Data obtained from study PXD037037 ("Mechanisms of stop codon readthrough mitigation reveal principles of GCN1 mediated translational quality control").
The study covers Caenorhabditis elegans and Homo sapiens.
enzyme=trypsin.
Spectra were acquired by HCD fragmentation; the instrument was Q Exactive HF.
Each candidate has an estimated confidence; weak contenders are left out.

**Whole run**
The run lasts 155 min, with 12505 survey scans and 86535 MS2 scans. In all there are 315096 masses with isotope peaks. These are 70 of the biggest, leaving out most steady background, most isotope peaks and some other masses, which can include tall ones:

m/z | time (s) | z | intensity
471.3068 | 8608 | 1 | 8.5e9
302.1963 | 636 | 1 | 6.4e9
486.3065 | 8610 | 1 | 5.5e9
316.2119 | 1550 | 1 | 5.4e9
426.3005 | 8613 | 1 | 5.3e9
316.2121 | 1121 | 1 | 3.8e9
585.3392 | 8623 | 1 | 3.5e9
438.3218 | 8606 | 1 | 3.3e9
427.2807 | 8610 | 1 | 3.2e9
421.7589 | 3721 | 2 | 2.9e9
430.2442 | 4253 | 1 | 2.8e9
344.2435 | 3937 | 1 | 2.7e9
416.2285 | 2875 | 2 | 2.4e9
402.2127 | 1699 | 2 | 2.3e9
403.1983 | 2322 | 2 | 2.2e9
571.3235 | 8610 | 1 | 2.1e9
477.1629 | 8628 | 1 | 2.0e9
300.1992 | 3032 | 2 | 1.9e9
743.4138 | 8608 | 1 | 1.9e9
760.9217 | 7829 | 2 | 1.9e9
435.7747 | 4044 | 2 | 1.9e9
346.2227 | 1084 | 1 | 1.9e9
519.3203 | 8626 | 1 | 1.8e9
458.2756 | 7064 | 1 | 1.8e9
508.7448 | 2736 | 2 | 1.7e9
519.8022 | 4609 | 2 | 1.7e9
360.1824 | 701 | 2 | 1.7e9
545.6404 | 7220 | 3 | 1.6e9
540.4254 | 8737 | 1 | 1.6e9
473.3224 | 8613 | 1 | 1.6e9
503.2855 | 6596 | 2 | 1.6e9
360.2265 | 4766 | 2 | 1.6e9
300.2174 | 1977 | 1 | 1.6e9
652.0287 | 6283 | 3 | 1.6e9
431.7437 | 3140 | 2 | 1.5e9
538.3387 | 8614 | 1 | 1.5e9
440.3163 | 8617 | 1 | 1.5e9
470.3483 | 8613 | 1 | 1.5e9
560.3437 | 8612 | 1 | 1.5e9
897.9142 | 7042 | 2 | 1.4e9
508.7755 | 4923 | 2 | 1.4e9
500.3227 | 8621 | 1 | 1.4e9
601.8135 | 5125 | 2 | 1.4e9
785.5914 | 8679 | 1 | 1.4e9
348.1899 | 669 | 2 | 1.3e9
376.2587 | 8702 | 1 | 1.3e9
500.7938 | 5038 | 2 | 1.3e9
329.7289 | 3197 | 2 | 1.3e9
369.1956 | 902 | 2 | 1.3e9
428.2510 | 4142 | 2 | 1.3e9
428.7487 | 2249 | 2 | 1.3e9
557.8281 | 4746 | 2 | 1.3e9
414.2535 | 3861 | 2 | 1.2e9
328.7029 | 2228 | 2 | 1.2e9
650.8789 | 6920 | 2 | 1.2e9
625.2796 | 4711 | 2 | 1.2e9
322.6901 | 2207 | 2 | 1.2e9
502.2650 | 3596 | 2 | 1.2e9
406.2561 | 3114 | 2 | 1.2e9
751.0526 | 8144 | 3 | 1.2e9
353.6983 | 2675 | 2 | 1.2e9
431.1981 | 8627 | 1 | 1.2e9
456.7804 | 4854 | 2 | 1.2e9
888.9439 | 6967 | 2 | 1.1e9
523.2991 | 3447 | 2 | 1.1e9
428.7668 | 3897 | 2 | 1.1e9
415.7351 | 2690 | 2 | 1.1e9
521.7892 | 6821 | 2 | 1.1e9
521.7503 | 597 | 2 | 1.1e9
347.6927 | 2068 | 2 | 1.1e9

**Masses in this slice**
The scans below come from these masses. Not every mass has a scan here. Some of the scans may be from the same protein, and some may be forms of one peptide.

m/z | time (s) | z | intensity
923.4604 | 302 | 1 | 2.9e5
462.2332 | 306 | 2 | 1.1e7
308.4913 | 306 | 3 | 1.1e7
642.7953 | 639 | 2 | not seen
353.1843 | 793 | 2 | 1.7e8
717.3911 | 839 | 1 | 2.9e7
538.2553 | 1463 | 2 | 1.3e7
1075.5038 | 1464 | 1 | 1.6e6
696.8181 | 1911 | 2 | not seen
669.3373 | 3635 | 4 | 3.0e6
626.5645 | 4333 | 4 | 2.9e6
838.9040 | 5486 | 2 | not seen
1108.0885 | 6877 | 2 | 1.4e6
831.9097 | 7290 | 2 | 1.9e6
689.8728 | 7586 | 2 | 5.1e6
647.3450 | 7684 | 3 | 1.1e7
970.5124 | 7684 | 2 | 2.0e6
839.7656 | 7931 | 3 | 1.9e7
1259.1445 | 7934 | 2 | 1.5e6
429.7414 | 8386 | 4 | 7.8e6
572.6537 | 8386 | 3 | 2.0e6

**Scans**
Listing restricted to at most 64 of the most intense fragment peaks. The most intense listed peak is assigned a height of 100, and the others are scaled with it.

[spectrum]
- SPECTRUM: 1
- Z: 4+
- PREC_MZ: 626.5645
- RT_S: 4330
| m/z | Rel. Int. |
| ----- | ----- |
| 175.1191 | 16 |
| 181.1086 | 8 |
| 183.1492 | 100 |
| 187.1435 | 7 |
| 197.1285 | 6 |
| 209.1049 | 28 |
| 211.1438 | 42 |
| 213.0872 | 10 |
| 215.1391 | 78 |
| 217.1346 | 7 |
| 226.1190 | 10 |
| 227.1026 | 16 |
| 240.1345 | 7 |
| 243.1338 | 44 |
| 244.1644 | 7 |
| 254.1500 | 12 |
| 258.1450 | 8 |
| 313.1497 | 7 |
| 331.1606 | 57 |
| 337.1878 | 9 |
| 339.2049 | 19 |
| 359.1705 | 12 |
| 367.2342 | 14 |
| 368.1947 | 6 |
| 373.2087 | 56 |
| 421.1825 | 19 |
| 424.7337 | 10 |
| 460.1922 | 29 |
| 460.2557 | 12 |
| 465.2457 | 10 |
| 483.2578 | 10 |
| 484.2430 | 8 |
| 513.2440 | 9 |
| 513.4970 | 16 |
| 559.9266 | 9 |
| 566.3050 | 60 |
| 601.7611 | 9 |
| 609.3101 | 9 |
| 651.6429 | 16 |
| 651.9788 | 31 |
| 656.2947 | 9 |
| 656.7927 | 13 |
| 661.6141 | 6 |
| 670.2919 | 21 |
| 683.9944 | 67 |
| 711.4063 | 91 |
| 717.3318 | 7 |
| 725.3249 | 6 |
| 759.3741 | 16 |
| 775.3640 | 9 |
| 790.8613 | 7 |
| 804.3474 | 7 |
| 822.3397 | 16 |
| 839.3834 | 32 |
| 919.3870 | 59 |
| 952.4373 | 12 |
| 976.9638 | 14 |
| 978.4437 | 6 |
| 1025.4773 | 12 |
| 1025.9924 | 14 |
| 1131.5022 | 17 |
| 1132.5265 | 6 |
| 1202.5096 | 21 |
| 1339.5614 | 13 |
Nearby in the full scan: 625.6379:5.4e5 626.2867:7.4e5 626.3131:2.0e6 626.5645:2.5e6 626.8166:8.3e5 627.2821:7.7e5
Possible sequences:
  IEPLPPAAQHDSDPDAHPIQPEK at M+1	strong
From: Polypeptide N-acetylgalactosaminyltransferase 3 (gly-3, P34678)
Assigned peaks:
215.1391,a2
240.1345,internal PAA
243.1338,b2
258.1450,y2-H2O
337.1878,internal PPAA
339.2049,internal PIQ
368.1947,internal PAAQ
373.2087,y3
421.1825,internal PDAH
424.7337,y7++
460.2557,y8++
465.2457,internal PPAAQ
483.2578,y4-H2O
484.2430,y4-NH3
651.6429,y18+++
651.9788,y18+++ M+1
683.9944,y19+++
711.4063,y6
976.9638,y18++
1025.4773,y19++

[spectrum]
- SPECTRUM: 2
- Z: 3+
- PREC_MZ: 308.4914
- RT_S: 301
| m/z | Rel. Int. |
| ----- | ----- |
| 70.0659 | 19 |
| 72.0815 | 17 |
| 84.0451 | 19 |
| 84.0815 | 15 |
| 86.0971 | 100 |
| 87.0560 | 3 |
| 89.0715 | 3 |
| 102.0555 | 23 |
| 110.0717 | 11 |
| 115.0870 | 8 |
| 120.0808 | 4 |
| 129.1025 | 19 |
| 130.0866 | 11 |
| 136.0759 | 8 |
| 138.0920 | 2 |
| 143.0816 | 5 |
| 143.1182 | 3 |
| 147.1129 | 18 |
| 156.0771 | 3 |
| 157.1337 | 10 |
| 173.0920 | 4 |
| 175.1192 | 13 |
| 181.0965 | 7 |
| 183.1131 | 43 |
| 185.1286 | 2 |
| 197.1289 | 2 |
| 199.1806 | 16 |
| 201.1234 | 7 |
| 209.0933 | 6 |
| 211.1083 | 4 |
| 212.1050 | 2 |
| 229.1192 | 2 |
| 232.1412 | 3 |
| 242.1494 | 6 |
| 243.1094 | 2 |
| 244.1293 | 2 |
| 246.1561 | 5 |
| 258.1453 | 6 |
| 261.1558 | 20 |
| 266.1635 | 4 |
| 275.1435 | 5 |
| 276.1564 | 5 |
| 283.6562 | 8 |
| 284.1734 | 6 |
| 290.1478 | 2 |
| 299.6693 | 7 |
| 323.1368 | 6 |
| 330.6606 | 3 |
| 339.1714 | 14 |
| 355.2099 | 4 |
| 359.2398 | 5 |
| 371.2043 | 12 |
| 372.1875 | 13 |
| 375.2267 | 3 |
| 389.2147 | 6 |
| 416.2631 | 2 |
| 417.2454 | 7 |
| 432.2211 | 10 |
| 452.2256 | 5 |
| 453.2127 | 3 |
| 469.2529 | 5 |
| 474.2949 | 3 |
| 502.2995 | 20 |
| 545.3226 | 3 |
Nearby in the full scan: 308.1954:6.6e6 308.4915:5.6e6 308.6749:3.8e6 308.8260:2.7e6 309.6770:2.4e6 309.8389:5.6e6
Possible sequences:
  EVEPNAHK	very strong
From: STI1 domain-containing protein (hip-1, G5EE04)
Assigned peaks:
70.0659,imm P
72.0815,imm V
84.0451,imm E-H2O
84.0815,imm K-NH3
87.0560,imm N
102.0555,a1
110.0717,imm H
129.1025,y1-H2O
130.0866,y1-NH3
147.1129,y1
201.1234,a2
211.1083,b2-H2O
229.1192,b2
266.1635,y2-H2O
275.1435,y5-NH3++
283.6562,y5++
284.1734,y2
339.1714,y6-H2O++
355.2099,y3
452.2256,y4-NH3
469.2529,y4

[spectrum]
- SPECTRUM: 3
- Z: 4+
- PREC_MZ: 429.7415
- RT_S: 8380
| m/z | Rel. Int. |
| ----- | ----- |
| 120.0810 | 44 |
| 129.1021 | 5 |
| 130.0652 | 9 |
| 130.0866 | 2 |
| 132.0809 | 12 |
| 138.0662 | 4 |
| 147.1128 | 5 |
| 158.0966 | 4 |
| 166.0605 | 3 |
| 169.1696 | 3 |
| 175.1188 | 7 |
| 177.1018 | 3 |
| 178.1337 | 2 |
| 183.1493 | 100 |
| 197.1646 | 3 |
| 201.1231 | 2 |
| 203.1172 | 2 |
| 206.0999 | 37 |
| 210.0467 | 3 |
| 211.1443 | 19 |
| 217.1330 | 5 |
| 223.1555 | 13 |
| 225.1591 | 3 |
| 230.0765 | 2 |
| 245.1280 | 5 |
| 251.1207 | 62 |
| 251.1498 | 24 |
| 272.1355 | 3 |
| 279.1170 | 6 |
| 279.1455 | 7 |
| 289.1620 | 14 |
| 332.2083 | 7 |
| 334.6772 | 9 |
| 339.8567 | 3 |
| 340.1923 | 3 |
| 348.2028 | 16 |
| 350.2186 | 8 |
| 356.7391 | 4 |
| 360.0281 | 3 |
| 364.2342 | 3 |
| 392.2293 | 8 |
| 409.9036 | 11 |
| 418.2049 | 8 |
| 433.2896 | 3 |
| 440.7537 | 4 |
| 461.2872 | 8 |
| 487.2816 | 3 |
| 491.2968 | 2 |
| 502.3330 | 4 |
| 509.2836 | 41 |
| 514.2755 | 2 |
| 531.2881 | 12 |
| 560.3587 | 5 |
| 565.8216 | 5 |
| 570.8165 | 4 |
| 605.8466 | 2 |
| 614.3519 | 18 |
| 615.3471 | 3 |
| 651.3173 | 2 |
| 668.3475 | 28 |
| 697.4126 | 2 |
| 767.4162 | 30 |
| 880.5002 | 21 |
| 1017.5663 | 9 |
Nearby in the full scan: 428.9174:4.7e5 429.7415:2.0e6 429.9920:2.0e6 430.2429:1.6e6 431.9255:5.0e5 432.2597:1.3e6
Possible sequences:
  MFPIPIHLVHLENR	very strong
From: Polypeptide N-acetylgalactosaminyltransferase 3 (gly-3, P34678)
Assigned peaks:
120.0810,imm F
175.1188,y1
183.1493,internal PI-CO
211.1443,internal PI
217.1330,internal FP-CO
223.1555,internal IH-CO
245.1280,internal FP
251.1207,a2
251.1498,internal IH
272.1355,y2-NH3
279.1170,b2
289.1620,y2
334.6772,y5++
339.8567,y8+++
340.1923,y8+++ M+1
348.2028,internal PIH
350.2186,internal HLV
364.2342,internal IHL
409.9036,y10+++
418.2049,y3
440.7537,y7++
461.2872,internal IPIH
487.2816,internal HLVH
509.2836,y8++
531.2881,y4
560.3587,internal PIHLV
565.8216,y9++
614.3519,y10++
651.3173,y5-NH3
668.3475,y5
697.4126,internal PIHLVH
767.4162,y6
880.5002,y7
1017.5663,y8

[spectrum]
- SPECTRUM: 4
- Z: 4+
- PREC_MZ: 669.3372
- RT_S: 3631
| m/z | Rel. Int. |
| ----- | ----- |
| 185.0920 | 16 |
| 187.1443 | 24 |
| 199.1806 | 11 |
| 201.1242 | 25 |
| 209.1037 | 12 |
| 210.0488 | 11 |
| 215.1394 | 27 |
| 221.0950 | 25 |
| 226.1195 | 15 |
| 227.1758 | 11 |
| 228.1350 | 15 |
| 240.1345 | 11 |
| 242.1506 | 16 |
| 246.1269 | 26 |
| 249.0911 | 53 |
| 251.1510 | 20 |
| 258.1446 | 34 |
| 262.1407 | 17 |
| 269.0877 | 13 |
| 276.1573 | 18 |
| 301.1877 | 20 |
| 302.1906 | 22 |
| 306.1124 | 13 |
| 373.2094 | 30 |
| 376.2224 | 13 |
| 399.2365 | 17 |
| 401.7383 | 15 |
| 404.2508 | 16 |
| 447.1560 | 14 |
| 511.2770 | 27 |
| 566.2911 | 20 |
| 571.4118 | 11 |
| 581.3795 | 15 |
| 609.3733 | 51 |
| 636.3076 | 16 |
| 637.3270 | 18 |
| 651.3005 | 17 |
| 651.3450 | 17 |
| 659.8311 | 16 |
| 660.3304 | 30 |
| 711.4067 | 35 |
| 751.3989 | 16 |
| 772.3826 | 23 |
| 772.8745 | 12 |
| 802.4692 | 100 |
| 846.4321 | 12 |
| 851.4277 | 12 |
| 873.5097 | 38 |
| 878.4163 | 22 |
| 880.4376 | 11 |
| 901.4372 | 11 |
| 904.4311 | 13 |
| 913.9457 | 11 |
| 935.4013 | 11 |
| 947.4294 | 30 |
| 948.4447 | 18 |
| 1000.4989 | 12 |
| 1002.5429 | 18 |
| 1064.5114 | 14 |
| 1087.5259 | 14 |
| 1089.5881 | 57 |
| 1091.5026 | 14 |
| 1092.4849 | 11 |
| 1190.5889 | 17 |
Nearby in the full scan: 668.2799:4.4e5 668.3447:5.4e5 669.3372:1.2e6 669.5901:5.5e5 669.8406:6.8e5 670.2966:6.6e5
Possible sequences:
  RIEPLP[Oxidation]PAAQHDSDPDAHPIQPEK	very weak
  RIEPLPP[Oxidation]AAQHDSDPDAHPIQPEK	very weak
  RIEPLPPAAQH[Oxidation]DSDPDAHPIQPEK	very weak
Too few site-determining ions to place the modification firmly.
From: Polypeptide N-acetylgalactosaminyltransferase 3 (gly-3, P34678), if the peptide is right
Assigned peaks, assuming the first:
240.1345,b4-NH3++
258.1446,y2-H2O
276.1573,y2
373.2094,y3
399.2365,b3
566.2911,y10++
581.3795,a5
609.3733,b5
711.4067,y6
772.3826,b14++
878.4163,b16++
913.9457,b17++
1087.5259,b20++
1089.5881,b10

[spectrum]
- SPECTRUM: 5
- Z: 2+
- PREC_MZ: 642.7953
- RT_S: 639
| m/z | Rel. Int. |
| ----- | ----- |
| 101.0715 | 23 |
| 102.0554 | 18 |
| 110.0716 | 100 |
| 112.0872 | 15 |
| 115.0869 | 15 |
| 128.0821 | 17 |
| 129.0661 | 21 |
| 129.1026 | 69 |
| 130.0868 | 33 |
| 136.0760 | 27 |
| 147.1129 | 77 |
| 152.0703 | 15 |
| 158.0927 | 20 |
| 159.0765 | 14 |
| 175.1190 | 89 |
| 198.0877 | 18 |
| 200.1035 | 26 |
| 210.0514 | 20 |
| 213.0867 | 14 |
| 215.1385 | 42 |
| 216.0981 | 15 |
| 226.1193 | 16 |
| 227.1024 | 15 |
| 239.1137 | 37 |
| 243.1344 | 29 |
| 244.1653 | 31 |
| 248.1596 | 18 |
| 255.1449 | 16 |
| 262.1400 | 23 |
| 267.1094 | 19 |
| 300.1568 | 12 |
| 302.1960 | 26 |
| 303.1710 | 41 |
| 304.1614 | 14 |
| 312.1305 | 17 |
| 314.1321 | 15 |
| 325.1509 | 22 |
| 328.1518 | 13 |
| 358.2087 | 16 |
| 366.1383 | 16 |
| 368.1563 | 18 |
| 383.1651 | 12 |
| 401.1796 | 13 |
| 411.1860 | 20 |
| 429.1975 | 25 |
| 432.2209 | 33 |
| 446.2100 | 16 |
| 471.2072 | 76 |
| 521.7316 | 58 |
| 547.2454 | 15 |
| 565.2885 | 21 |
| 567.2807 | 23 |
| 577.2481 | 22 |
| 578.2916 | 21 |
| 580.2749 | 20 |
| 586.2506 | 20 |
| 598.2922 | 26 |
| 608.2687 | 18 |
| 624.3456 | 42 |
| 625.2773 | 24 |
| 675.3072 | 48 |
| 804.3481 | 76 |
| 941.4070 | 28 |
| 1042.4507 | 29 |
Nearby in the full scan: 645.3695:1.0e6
Possible sequences:
  IETHEQDEQR	very strong
From: FYVE-type domain-containing protein (aka-1, H2KZI9)
Assigned peaks:
101.0715,imm Q
102.0554,imm E
110.0716,imm H
112.0872,imm R-NH3
158.0927,y1-NH3
175.1190,y1
215.1385,a2
243.1344,b2
368.1563,internal ETH
432.2209,y3
471.2072,y7++
521.7316,y8++
547.2454,y4
577.2481,y9-H2O++
586.2506,y9++
675.3072,y5
804.3481,y6
941.4070,y7
1042.4507,y8

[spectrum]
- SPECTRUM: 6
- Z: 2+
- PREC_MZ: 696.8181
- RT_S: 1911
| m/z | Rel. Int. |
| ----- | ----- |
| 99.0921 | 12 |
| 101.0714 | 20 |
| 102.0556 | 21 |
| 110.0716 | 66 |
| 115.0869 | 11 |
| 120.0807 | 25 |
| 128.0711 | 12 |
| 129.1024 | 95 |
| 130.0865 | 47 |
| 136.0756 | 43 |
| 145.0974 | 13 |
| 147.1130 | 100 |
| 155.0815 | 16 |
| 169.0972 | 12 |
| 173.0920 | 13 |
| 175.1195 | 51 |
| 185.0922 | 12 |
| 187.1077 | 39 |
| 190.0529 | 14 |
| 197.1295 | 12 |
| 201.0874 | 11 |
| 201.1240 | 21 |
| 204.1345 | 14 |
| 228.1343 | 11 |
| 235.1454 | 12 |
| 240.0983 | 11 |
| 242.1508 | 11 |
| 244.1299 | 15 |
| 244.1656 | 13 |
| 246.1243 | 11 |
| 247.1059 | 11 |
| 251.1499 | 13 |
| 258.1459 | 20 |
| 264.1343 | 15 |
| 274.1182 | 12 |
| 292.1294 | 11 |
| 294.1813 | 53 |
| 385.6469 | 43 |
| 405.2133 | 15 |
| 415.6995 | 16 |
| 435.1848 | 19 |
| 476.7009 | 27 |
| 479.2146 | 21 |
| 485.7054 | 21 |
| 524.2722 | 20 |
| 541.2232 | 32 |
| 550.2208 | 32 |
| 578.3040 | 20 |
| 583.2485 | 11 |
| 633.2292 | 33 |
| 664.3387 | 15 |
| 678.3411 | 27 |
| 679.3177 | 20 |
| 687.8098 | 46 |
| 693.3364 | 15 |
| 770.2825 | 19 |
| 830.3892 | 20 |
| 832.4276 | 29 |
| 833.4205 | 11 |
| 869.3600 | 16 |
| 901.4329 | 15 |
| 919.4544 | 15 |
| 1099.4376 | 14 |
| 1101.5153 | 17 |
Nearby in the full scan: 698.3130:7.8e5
Possible sequences:
  QYAEAHDNAAFR	very strong
From: MARVEL domain-containing protein (C39H7.4, Q18550)
Assigned peaks:
101.0714,a1
102.0556,imm E
110.0716,imm H
120.0807,imm F
136.0756,imm Y
175.1195,y1
264.1343,a2
274.1182,b2-H2O
292.1294,b2
415.6995,y7++
578.3040,y5
687.8098,parent-H2O++
693.3364,y6
830.3892,y7
901.4329,y8
1101.5153,y10

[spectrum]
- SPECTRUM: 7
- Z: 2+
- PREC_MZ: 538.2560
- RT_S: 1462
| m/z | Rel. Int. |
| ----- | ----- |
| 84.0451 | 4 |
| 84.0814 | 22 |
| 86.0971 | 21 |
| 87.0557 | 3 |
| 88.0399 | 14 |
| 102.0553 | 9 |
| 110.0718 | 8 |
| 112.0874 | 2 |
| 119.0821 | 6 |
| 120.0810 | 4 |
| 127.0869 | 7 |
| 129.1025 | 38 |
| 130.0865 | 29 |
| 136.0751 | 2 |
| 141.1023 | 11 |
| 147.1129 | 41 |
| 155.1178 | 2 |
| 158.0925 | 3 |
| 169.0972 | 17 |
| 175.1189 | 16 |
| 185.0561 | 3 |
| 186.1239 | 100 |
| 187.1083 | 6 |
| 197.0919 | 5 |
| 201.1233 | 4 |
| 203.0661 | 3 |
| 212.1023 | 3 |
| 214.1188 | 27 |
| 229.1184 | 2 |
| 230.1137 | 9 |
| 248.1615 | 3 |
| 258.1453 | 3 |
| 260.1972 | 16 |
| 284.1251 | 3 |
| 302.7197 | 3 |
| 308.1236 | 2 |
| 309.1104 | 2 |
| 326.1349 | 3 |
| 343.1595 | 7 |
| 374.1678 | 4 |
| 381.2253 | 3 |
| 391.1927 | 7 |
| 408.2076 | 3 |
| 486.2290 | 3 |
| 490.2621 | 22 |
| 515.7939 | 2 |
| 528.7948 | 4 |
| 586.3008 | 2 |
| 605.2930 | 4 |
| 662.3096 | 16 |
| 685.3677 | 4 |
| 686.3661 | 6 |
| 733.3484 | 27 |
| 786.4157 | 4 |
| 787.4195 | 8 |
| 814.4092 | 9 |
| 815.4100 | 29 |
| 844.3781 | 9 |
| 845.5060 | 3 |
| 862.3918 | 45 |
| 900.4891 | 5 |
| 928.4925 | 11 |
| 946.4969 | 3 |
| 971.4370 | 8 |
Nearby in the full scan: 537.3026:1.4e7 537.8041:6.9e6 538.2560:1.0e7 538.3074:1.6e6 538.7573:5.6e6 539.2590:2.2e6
Possible sequences:
  NVEAGDVSER	very strong
From: Polypeptide N-acetylgalactosaminyltransferase 3 (gly-3, P34678)
Assigned peaks:
84.0451,imm E-H2O
87.0557,a1
88.0399,imm D
102.0553,imm E
112.0874,imm R-NH3
158.0925,y1-NH3
169.0972,internal VS-H2O
175.1189,y1
186.1239,a2
187.1083,internal VS
197.0919,b2-NH3
201.1233,internal VE-CO
214.1188,b2
229.1184,internal VE
326.1349,b3-NH3
343.1595,b3
374.1678,y3-NH3
391.1927,y3
490.2621,y4
605.2930,y5
662.3096,y6
733.3484,y7
844.3781,y8-H2O
862.3918,y8

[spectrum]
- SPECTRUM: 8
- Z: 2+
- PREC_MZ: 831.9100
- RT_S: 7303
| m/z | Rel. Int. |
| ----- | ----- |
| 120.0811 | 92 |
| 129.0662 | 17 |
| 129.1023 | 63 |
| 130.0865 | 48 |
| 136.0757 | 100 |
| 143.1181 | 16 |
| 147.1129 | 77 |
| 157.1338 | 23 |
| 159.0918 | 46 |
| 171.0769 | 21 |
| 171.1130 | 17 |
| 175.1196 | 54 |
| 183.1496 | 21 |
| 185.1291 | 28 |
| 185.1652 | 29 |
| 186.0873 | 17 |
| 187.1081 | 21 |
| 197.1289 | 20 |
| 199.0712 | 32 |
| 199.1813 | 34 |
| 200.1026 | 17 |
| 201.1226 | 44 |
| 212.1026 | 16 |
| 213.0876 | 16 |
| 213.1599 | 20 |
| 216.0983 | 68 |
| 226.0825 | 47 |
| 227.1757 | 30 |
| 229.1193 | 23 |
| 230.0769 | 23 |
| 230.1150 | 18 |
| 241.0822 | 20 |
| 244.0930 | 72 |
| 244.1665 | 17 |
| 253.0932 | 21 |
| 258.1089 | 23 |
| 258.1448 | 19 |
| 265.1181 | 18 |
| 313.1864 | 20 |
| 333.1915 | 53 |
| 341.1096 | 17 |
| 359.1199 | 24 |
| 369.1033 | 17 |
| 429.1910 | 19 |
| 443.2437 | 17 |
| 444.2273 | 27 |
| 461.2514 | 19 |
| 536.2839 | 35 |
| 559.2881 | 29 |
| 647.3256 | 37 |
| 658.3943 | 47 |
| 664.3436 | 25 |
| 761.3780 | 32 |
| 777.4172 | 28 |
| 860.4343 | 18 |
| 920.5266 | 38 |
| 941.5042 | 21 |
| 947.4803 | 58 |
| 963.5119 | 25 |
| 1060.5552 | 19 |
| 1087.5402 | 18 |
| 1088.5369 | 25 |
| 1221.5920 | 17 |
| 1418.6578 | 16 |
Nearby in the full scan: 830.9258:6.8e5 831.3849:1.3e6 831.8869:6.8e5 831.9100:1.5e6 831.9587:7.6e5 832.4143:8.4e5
Possible sequences:
  LAQEEEWLQNFQK	very strong
From: Exocyst complex component 7 (exoc-7, P91149)
Assigned peaks:
120.0811,imm F
129.1023,y1-H2O
130.0865,y1-NH3
147.1129,y1
157.1338,a2
159.0918,imm W
185.1291,b2
258.1448,y2-NH3
313.1864,b3
536.2839,y4
664.3436,y5
963.5119,y7
1221.5920,y9

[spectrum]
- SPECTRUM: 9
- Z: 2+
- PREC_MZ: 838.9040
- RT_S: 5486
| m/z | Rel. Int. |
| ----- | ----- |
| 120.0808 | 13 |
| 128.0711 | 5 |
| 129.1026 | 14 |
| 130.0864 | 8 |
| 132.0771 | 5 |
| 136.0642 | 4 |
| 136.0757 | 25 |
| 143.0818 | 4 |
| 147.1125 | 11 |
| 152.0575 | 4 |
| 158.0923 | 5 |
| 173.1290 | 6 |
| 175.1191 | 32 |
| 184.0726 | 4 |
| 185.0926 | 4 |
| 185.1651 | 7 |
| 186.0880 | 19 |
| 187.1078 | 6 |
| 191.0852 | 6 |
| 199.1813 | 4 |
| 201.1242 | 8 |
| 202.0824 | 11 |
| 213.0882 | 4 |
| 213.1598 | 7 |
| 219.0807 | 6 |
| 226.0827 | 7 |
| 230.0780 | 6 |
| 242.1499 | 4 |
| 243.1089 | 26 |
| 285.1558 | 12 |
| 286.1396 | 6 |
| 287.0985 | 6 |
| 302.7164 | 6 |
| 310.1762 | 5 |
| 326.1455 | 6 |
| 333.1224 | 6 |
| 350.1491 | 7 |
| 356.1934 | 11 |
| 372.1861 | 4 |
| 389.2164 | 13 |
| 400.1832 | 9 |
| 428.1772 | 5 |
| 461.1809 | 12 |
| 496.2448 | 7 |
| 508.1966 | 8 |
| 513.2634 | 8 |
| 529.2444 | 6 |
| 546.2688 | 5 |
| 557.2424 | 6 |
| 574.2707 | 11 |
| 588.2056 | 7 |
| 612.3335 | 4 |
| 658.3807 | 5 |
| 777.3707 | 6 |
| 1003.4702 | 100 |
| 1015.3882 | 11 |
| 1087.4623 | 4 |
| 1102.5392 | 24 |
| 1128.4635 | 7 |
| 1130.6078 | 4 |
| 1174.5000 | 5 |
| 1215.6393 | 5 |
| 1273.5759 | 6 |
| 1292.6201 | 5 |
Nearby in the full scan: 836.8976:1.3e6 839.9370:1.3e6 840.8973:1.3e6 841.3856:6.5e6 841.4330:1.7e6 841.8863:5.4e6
Possible sequences:
  SMNQLVPETTADVDR at M+1	very strong
From: MARVEL domain-containing protein (C39H7.4, Q18550)
Assigned peaks:
158.0923,y1-NH3
175.1191,y1
191.0852,a2
219.0807,b2
286.1396,internal ADV
333.1224,b3
356.1934,internal NQL
372.1861,y3-NH3
389.2164,y3
461.1809,b4
546.2688,a5
557.2424,b5-NH3
574.2707,b5
777.3707,y7
1003.4702,y9
1102.5392,y10
1215.6393,y11

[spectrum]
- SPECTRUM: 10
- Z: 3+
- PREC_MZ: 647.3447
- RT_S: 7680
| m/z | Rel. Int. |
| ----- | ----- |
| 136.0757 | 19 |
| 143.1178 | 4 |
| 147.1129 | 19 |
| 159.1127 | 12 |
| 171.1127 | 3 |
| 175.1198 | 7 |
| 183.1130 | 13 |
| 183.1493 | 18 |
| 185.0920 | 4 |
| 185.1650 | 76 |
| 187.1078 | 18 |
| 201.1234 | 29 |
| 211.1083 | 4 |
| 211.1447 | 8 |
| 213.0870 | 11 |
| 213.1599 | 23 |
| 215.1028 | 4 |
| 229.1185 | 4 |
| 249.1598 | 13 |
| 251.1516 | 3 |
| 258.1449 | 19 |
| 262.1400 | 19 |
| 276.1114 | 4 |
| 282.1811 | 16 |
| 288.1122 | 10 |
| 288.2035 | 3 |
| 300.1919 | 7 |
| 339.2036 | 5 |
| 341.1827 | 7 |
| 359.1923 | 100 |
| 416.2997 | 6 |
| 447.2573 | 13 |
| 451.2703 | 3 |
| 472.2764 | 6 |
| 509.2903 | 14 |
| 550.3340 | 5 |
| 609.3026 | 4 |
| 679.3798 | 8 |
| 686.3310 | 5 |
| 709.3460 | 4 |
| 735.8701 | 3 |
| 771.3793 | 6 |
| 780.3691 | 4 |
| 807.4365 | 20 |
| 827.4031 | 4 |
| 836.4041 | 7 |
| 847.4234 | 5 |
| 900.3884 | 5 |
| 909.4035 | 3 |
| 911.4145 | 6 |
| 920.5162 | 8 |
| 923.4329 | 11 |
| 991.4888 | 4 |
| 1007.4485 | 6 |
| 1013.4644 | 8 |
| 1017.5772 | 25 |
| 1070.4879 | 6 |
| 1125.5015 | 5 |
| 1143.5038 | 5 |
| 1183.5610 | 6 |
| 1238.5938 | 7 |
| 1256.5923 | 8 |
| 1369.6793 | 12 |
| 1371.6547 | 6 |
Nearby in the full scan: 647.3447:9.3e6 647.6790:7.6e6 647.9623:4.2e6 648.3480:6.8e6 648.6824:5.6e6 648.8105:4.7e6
Possible sequences:
  VISVAVGEGHGDFSLIPDK	very strong
From: VWFA domain-containing protein (CELE_H43E16.1, Q9N5K0)
Assigned peaks:
143.1178,internal VA-CO
147.1129,y1
159.1127,internal SV-CO
171.1127,internal VA
183.1130,internal IS-H2O
183.1493,internal IP-CO
185.0920,internal PD-CO
185.1650,a2
187.1078,internal SV
201.1234,internal IS
211.1447,internal IP
213.0870,internal PD
213.1599,b2
258.1449,internal SVA
262.1400,y2
282.1811,b3-H2O
300.1919,b3
341.1827,y3-H2O
359.1923,y3
472.2764,y4
686.3310,y13++
735.8701,y14++
771.3793,y15++
1371.6547,y13
Probable second peptide in the scan: LYPLQEVYIR [z=2] - y1 175.1198, y2 288.2035, y4 550.3340, y5 679.3798, y6 807.4365, y7 920.5162, y8 1017.5772

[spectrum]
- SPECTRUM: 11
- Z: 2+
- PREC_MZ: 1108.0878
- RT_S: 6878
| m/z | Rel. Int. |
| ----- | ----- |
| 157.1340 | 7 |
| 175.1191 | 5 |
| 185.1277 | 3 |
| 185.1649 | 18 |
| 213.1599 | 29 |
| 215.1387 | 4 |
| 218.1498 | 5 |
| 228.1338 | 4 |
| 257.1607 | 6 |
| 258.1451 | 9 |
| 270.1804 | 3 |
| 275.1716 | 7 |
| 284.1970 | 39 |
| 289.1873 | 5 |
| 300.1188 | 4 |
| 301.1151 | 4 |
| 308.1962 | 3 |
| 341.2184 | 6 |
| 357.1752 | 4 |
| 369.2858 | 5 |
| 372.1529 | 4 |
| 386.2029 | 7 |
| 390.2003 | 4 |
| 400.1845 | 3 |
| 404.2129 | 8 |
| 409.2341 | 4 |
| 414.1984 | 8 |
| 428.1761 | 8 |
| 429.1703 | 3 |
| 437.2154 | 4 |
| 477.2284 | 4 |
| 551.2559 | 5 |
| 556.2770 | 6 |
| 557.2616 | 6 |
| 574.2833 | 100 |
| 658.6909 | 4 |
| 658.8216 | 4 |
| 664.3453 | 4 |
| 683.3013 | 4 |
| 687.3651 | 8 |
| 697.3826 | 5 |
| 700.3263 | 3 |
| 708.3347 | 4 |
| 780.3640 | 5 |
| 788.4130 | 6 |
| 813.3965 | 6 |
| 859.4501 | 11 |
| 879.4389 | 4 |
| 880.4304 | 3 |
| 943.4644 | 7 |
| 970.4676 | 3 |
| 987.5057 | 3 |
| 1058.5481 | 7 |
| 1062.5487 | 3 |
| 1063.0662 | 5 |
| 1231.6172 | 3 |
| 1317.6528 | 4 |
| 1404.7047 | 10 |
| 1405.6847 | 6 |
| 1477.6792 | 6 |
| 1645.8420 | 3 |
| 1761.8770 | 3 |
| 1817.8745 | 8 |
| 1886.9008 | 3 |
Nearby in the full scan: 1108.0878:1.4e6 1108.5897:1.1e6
Possible sequences:
  VIAIGN[Deamidated]GAISSTAAQATIPSDQK at M+1	strong
From: VWFA domain-containing protein (CELE_H43E16.1, Q9N5K0)
Assigned peaks:
157.1340,internal IA-CO
185.1277,internal IA
185.1649,a2
213.1599,b2
215.1387,internal TI
257.1607,y2-H2O
258.1451,y2-NH3
275.1716,y2
284.1970,b3
300.1188,internal PSD
301.1151,internal GN[Deamidated]GA
357.1752,internal AIGN[Deamidated]
390.2003,y3
428.1761,internal PSDQ
477.2284,y4
556.2770,y5-H2O
557.2616,y5-NH3
574.2833,y5
687.3651,y6
697.3826,b8
788.4130,y7
859.4501,y8
987.5057,y9
1058.5481,y10
1317.6528,y13
1404.7047,y14
1645.8420,y17
1817.8745,y19

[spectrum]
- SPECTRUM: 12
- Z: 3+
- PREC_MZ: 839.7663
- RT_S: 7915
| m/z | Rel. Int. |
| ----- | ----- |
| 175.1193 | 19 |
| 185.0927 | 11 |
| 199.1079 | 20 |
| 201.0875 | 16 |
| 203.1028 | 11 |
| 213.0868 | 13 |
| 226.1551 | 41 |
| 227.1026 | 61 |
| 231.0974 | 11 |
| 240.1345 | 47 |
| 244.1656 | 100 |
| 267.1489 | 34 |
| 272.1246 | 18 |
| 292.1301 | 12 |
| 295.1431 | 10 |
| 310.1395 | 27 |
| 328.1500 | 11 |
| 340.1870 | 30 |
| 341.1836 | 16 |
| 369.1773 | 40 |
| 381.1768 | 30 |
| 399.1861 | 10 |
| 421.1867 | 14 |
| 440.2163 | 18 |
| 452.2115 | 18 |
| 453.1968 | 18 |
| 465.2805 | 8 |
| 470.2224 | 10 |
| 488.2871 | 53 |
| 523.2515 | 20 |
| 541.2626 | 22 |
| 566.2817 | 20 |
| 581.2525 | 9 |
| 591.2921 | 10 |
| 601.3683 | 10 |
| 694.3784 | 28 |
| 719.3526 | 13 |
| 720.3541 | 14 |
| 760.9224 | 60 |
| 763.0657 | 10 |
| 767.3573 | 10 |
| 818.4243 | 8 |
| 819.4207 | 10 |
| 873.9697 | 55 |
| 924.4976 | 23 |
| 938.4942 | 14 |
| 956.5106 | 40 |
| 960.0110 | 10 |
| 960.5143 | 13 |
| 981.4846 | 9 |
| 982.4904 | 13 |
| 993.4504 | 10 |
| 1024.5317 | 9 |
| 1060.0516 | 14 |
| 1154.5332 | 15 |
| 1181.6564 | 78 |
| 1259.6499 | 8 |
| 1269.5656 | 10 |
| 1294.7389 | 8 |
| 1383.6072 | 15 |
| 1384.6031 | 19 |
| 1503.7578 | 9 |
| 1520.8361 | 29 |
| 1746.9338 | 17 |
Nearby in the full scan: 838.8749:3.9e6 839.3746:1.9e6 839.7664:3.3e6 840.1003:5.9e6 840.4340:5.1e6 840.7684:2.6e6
Possible sequences:
  ETPAAEATPEPEIPKPEEIPFPK	very strong
From: STI1 domain-containing protein (hip-1, G5EE04)
Assigned peaks:
199.1079,internal TP
201.0875,internal AE
203.1028,a2
213.0868,b2-H2O
226.1551,y2-H2O
227.1026,internal PE
231.0974,b2
240.1345,internal PAA
244.1656,y2
272.1246,internal AAE
310.1395,b3-H2O
328.1500,b3
340.1870,internal PEI
341.1836,internal TPAA
369.1773,internal PAAE
381.1768,b4-H2O
399.1861,b4
440.2163,internal PAAEA
452.2115,b5-H2O
453.1968,internal PEPE
470.2224,b5
488.2871,y4
541.2626,internal PAAEAT
566.2817,internal PEPEI
581.2525,b6-H2O
601.3683,y5
694.3784,internal PKPEEI
760.9224,y13++
763.0657,y21+++
873.9697,y15++
924.4976,y16++
938.4942,y8-H2O
956.5106,y8
960.0110,y17++
960.5143,y17++ M+1
1024.5317,y18++
1060.0516,y19++
1181.6564,y10
1294.7389,y11
1520.8361,y13
1746.9338,y15
Probable second peptide in the scan: FFNDGDYVQAVMDR [z=2] - y1 175.1193, b2 295.1431, y3 421.1867, y5 591.2921, y6 719.3526, y7 818.4243, y8 981.4846

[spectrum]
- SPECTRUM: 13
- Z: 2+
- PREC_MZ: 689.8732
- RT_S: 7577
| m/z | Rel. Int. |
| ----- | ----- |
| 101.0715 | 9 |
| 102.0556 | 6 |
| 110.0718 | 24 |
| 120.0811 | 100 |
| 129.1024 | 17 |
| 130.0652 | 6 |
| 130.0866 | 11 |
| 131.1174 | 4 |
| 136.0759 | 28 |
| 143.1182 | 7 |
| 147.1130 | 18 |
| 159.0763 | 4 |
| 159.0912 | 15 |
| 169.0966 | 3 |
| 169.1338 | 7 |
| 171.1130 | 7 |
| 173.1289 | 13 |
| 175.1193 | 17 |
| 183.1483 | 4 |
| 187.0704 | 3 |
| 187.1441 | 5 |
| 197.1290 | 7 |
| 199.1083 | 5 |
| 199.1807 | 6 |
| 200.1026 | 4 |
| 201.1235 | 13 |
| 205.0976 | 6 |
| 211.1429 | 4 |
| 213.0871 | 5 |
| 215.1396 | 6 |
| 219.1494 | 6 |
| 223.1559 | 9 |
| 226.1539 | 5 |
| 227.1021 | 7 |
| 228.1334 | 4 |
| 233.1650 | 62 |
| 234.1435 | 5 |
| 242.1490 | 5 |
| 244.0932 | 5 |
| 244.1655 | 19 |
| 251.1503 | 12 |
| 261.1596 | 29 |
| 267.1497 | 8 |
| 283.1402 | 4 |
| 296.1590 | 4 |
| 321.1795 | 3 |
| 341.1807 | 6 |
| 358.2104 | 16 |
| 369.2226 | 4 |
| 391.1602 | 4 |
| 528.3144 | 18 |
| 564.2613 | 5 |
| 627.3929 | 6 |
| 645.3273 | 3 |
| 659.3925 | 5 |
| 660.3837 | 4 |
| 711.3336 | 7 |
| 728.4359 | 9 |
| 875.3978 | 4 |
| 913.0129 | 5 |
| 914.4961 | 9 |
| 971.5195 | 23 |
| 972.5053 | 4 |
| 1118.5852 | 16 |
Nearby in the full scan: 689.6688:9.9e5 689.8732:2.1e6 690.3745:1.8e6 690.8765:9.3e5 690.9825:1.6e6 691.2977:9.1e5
Possible sequences:
  LFFGGETVGLNPK	very strong
From: Ceramide glucosyltransferase 3 (cgt-3, Q21054)
Assigned peaks:
102.0556,imm E
120.0811,imm F
129.1024,y1-H2O
130.0866,y1-NH3
143.1182,internal GL-CO
147.1130,y1
159.0763,internal GE-CO
171.1130,internal GL
173.1289,internal TV-CO
187.0704,internal GE
201.1235,internal TV
205.0976,internal FG
226.1539,y2-H2O
228.1334,internal LN
233.1650,a2
244.0932,internal GGE
244.1655,y2
261.1596,b2
341.1807,y3-NH3
358.2104,y3
391.1602,internal FGGE
528.3144,y5
728.4359,y7
914.4961,y9
971.5195,y10
1118.5852,y11

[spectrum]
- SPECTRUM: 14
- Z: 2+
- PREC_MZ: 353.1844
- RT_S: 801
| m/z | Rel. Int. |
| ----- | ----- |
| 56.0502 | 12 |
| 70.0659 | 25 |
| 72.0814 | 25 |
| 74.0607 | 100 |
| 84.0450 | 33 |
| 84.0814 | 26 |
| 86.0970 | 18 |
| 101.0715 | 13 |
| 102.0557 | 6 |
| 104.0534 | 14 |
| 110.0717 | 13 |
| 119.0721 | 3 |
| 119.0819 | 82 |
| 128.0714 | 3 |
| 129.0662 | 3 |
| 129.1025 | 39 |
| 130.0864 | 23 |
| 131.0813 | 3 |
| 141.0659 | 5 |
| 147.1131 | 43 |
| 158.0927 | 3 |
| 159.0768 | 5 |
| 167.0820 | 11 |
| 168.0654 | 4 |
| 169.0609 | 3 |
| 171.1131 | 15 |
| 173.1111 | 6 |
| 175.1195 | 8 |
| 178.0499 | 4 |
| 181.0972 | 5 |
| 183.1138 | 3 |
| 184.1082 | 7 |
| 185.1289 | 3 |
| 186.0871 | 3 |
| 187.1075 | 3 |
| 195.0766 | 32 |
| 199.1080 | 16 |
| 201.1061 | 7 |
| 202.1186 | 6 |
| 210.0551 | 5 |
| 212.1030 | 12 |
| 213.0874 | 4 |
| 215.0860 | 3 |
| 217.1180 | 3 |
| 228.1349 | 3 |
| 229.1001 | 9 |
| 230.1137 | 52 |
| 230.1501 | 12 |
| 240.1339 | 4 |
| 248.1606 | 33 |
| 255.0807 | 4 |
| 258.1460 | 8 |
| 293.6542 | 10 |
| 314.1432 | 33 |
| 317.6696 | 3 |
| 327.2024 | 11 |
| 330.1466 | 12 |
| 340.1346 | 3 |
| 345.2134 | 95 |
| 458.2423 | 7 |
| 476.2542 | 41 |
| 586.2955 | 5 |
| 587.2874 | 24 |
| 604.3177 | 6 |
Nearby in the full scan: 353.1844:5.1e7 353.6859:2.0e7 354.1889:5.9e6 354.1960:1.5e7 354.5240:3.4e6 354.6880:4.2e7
Possible sequences:
  TAGMPKT	moderate
  TGAMPKT	very weak
The order of two neighbouring residues is in doubt.
From: Polypeptide N-acetylgalactosaminyltransferase 3 (gly-3, P34678), if the peptide is right
Assigned peaks, assuming the first:
70.0659,imm P
74.0607,a1
84.0814,imm K-NH3
101.0715,internal AG-CO
102.0557,y1-H2O
104.0534,imm M
129.0662,internal AG
201.1061,internal MP-CO
202.1186,a3
212.1030,b3-H2O
229.1001,internal MP
230.1137,b3
230.1501,y2-H2O
248.1606,y2
293.6542,b6++
327.2024,y3-H2O
345.2134,y3
458.2423,y4-H2O
476.2542,y4
587.2874,y6-NH3
604.3177,y6

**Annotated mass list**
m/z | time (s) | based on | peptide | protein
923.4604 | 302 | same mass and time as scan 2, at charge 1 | EVEPNAHK | hip-1
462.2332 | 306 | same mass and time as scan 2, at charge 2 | EVEPNAHK | hip-1
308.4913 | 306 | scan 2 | EVEPNAHK | hip-1
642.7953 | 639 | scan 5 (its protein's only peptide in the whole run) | IETHEQDEQR | aka-1 (rests on one peptide)
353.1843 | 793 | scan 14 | TAGMPKT (uncertain) | gly-3, if the peptide is right
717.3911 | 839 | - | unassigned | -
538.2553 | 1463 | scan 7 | NVEAGDVSER | gly-3
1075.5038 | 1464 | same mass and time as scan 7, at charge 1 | NVEAGDVSER | gly-3
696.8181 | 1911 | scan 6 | QYAEAHDNAAFR | C39H7.4
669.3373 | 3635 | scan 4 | RIEPLP[Oxidation]PAAQHDSDPDAHPIQPEK (only a guess) | gly-3, if the peptide is right
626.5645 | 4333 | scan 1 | IEPLPPAAQHDSDPDAHPIQPEK at M+1 | gly-3
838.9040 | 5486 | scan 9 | SMNQLVPETTADVDR at M+1 | C39H7.4
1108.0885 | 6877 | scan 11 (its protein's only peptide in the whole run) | VIAIGN[Deamidated]GAISSTAAQATIPSDQK at M+1 | VWFA domain-containing protein (Q9N5K0) (rests on one peptide)
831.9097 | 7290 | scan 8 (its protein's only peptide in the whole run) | LAQEEEWLQNFQK | exoc-7 (rests on one peptide)
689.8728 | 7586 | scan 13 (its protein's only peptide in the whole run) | LFFGGETVGLNPK | cgt-3 (rests on one peptide)
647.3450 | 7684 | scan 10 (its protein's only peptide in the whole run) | VISVAVGEGHGDFSLIPDK | VWFA domain-containing protein (Q9N5K0) (rests on one peptide)
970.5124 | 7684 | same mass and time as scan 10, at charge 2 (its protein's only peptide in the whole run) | VISVAVGEGHGDFSLIPDK | VWFA domain-containing protein (Q9N5K0) (rests on one peptide)
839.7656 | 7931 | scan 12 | ETPAAEATPEPEIPKPEEIPFPK | hip-1
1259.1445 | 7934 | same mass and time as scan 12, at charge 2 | ETPAAEATPEPEIPKPEEIPFPK | hip-1
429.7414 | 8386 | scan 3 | MFPIPIHLVHLENR | gly-3
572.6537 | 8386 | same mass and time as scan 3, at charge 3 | MFPIPIHLVHLENR | gly-3

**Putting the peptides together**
- Scans 1, 3 and 7: 3 peptides of Polypeptide N-acetylgalactosaminyltransferase 3 (gly-3, P34678). These scans cover residues 57-79, 227-240 and 444-453 of its 612 residues. Scans 4 and 14 may belong here too.
- Scans 2 and 12: 2 peptides of STI1 domain-containing protein (hip-1, G5EE04). These scans cover residues 61-83 and 224-231 of its 422 residues.
- Scans 6 and 9: 2 peptides of MARVEL domain-containing protein (C39H7.4, Q18550). These scans cover residues 178-192 and 379-390 of its 391 residues.
- Scans 10 and 11: 2 peptides of VWFA domain-containing protein (CELE_H43E16.1, Q9N5K0). These scans cover residues 136-158 and 1158-1176 of its 1203 residues.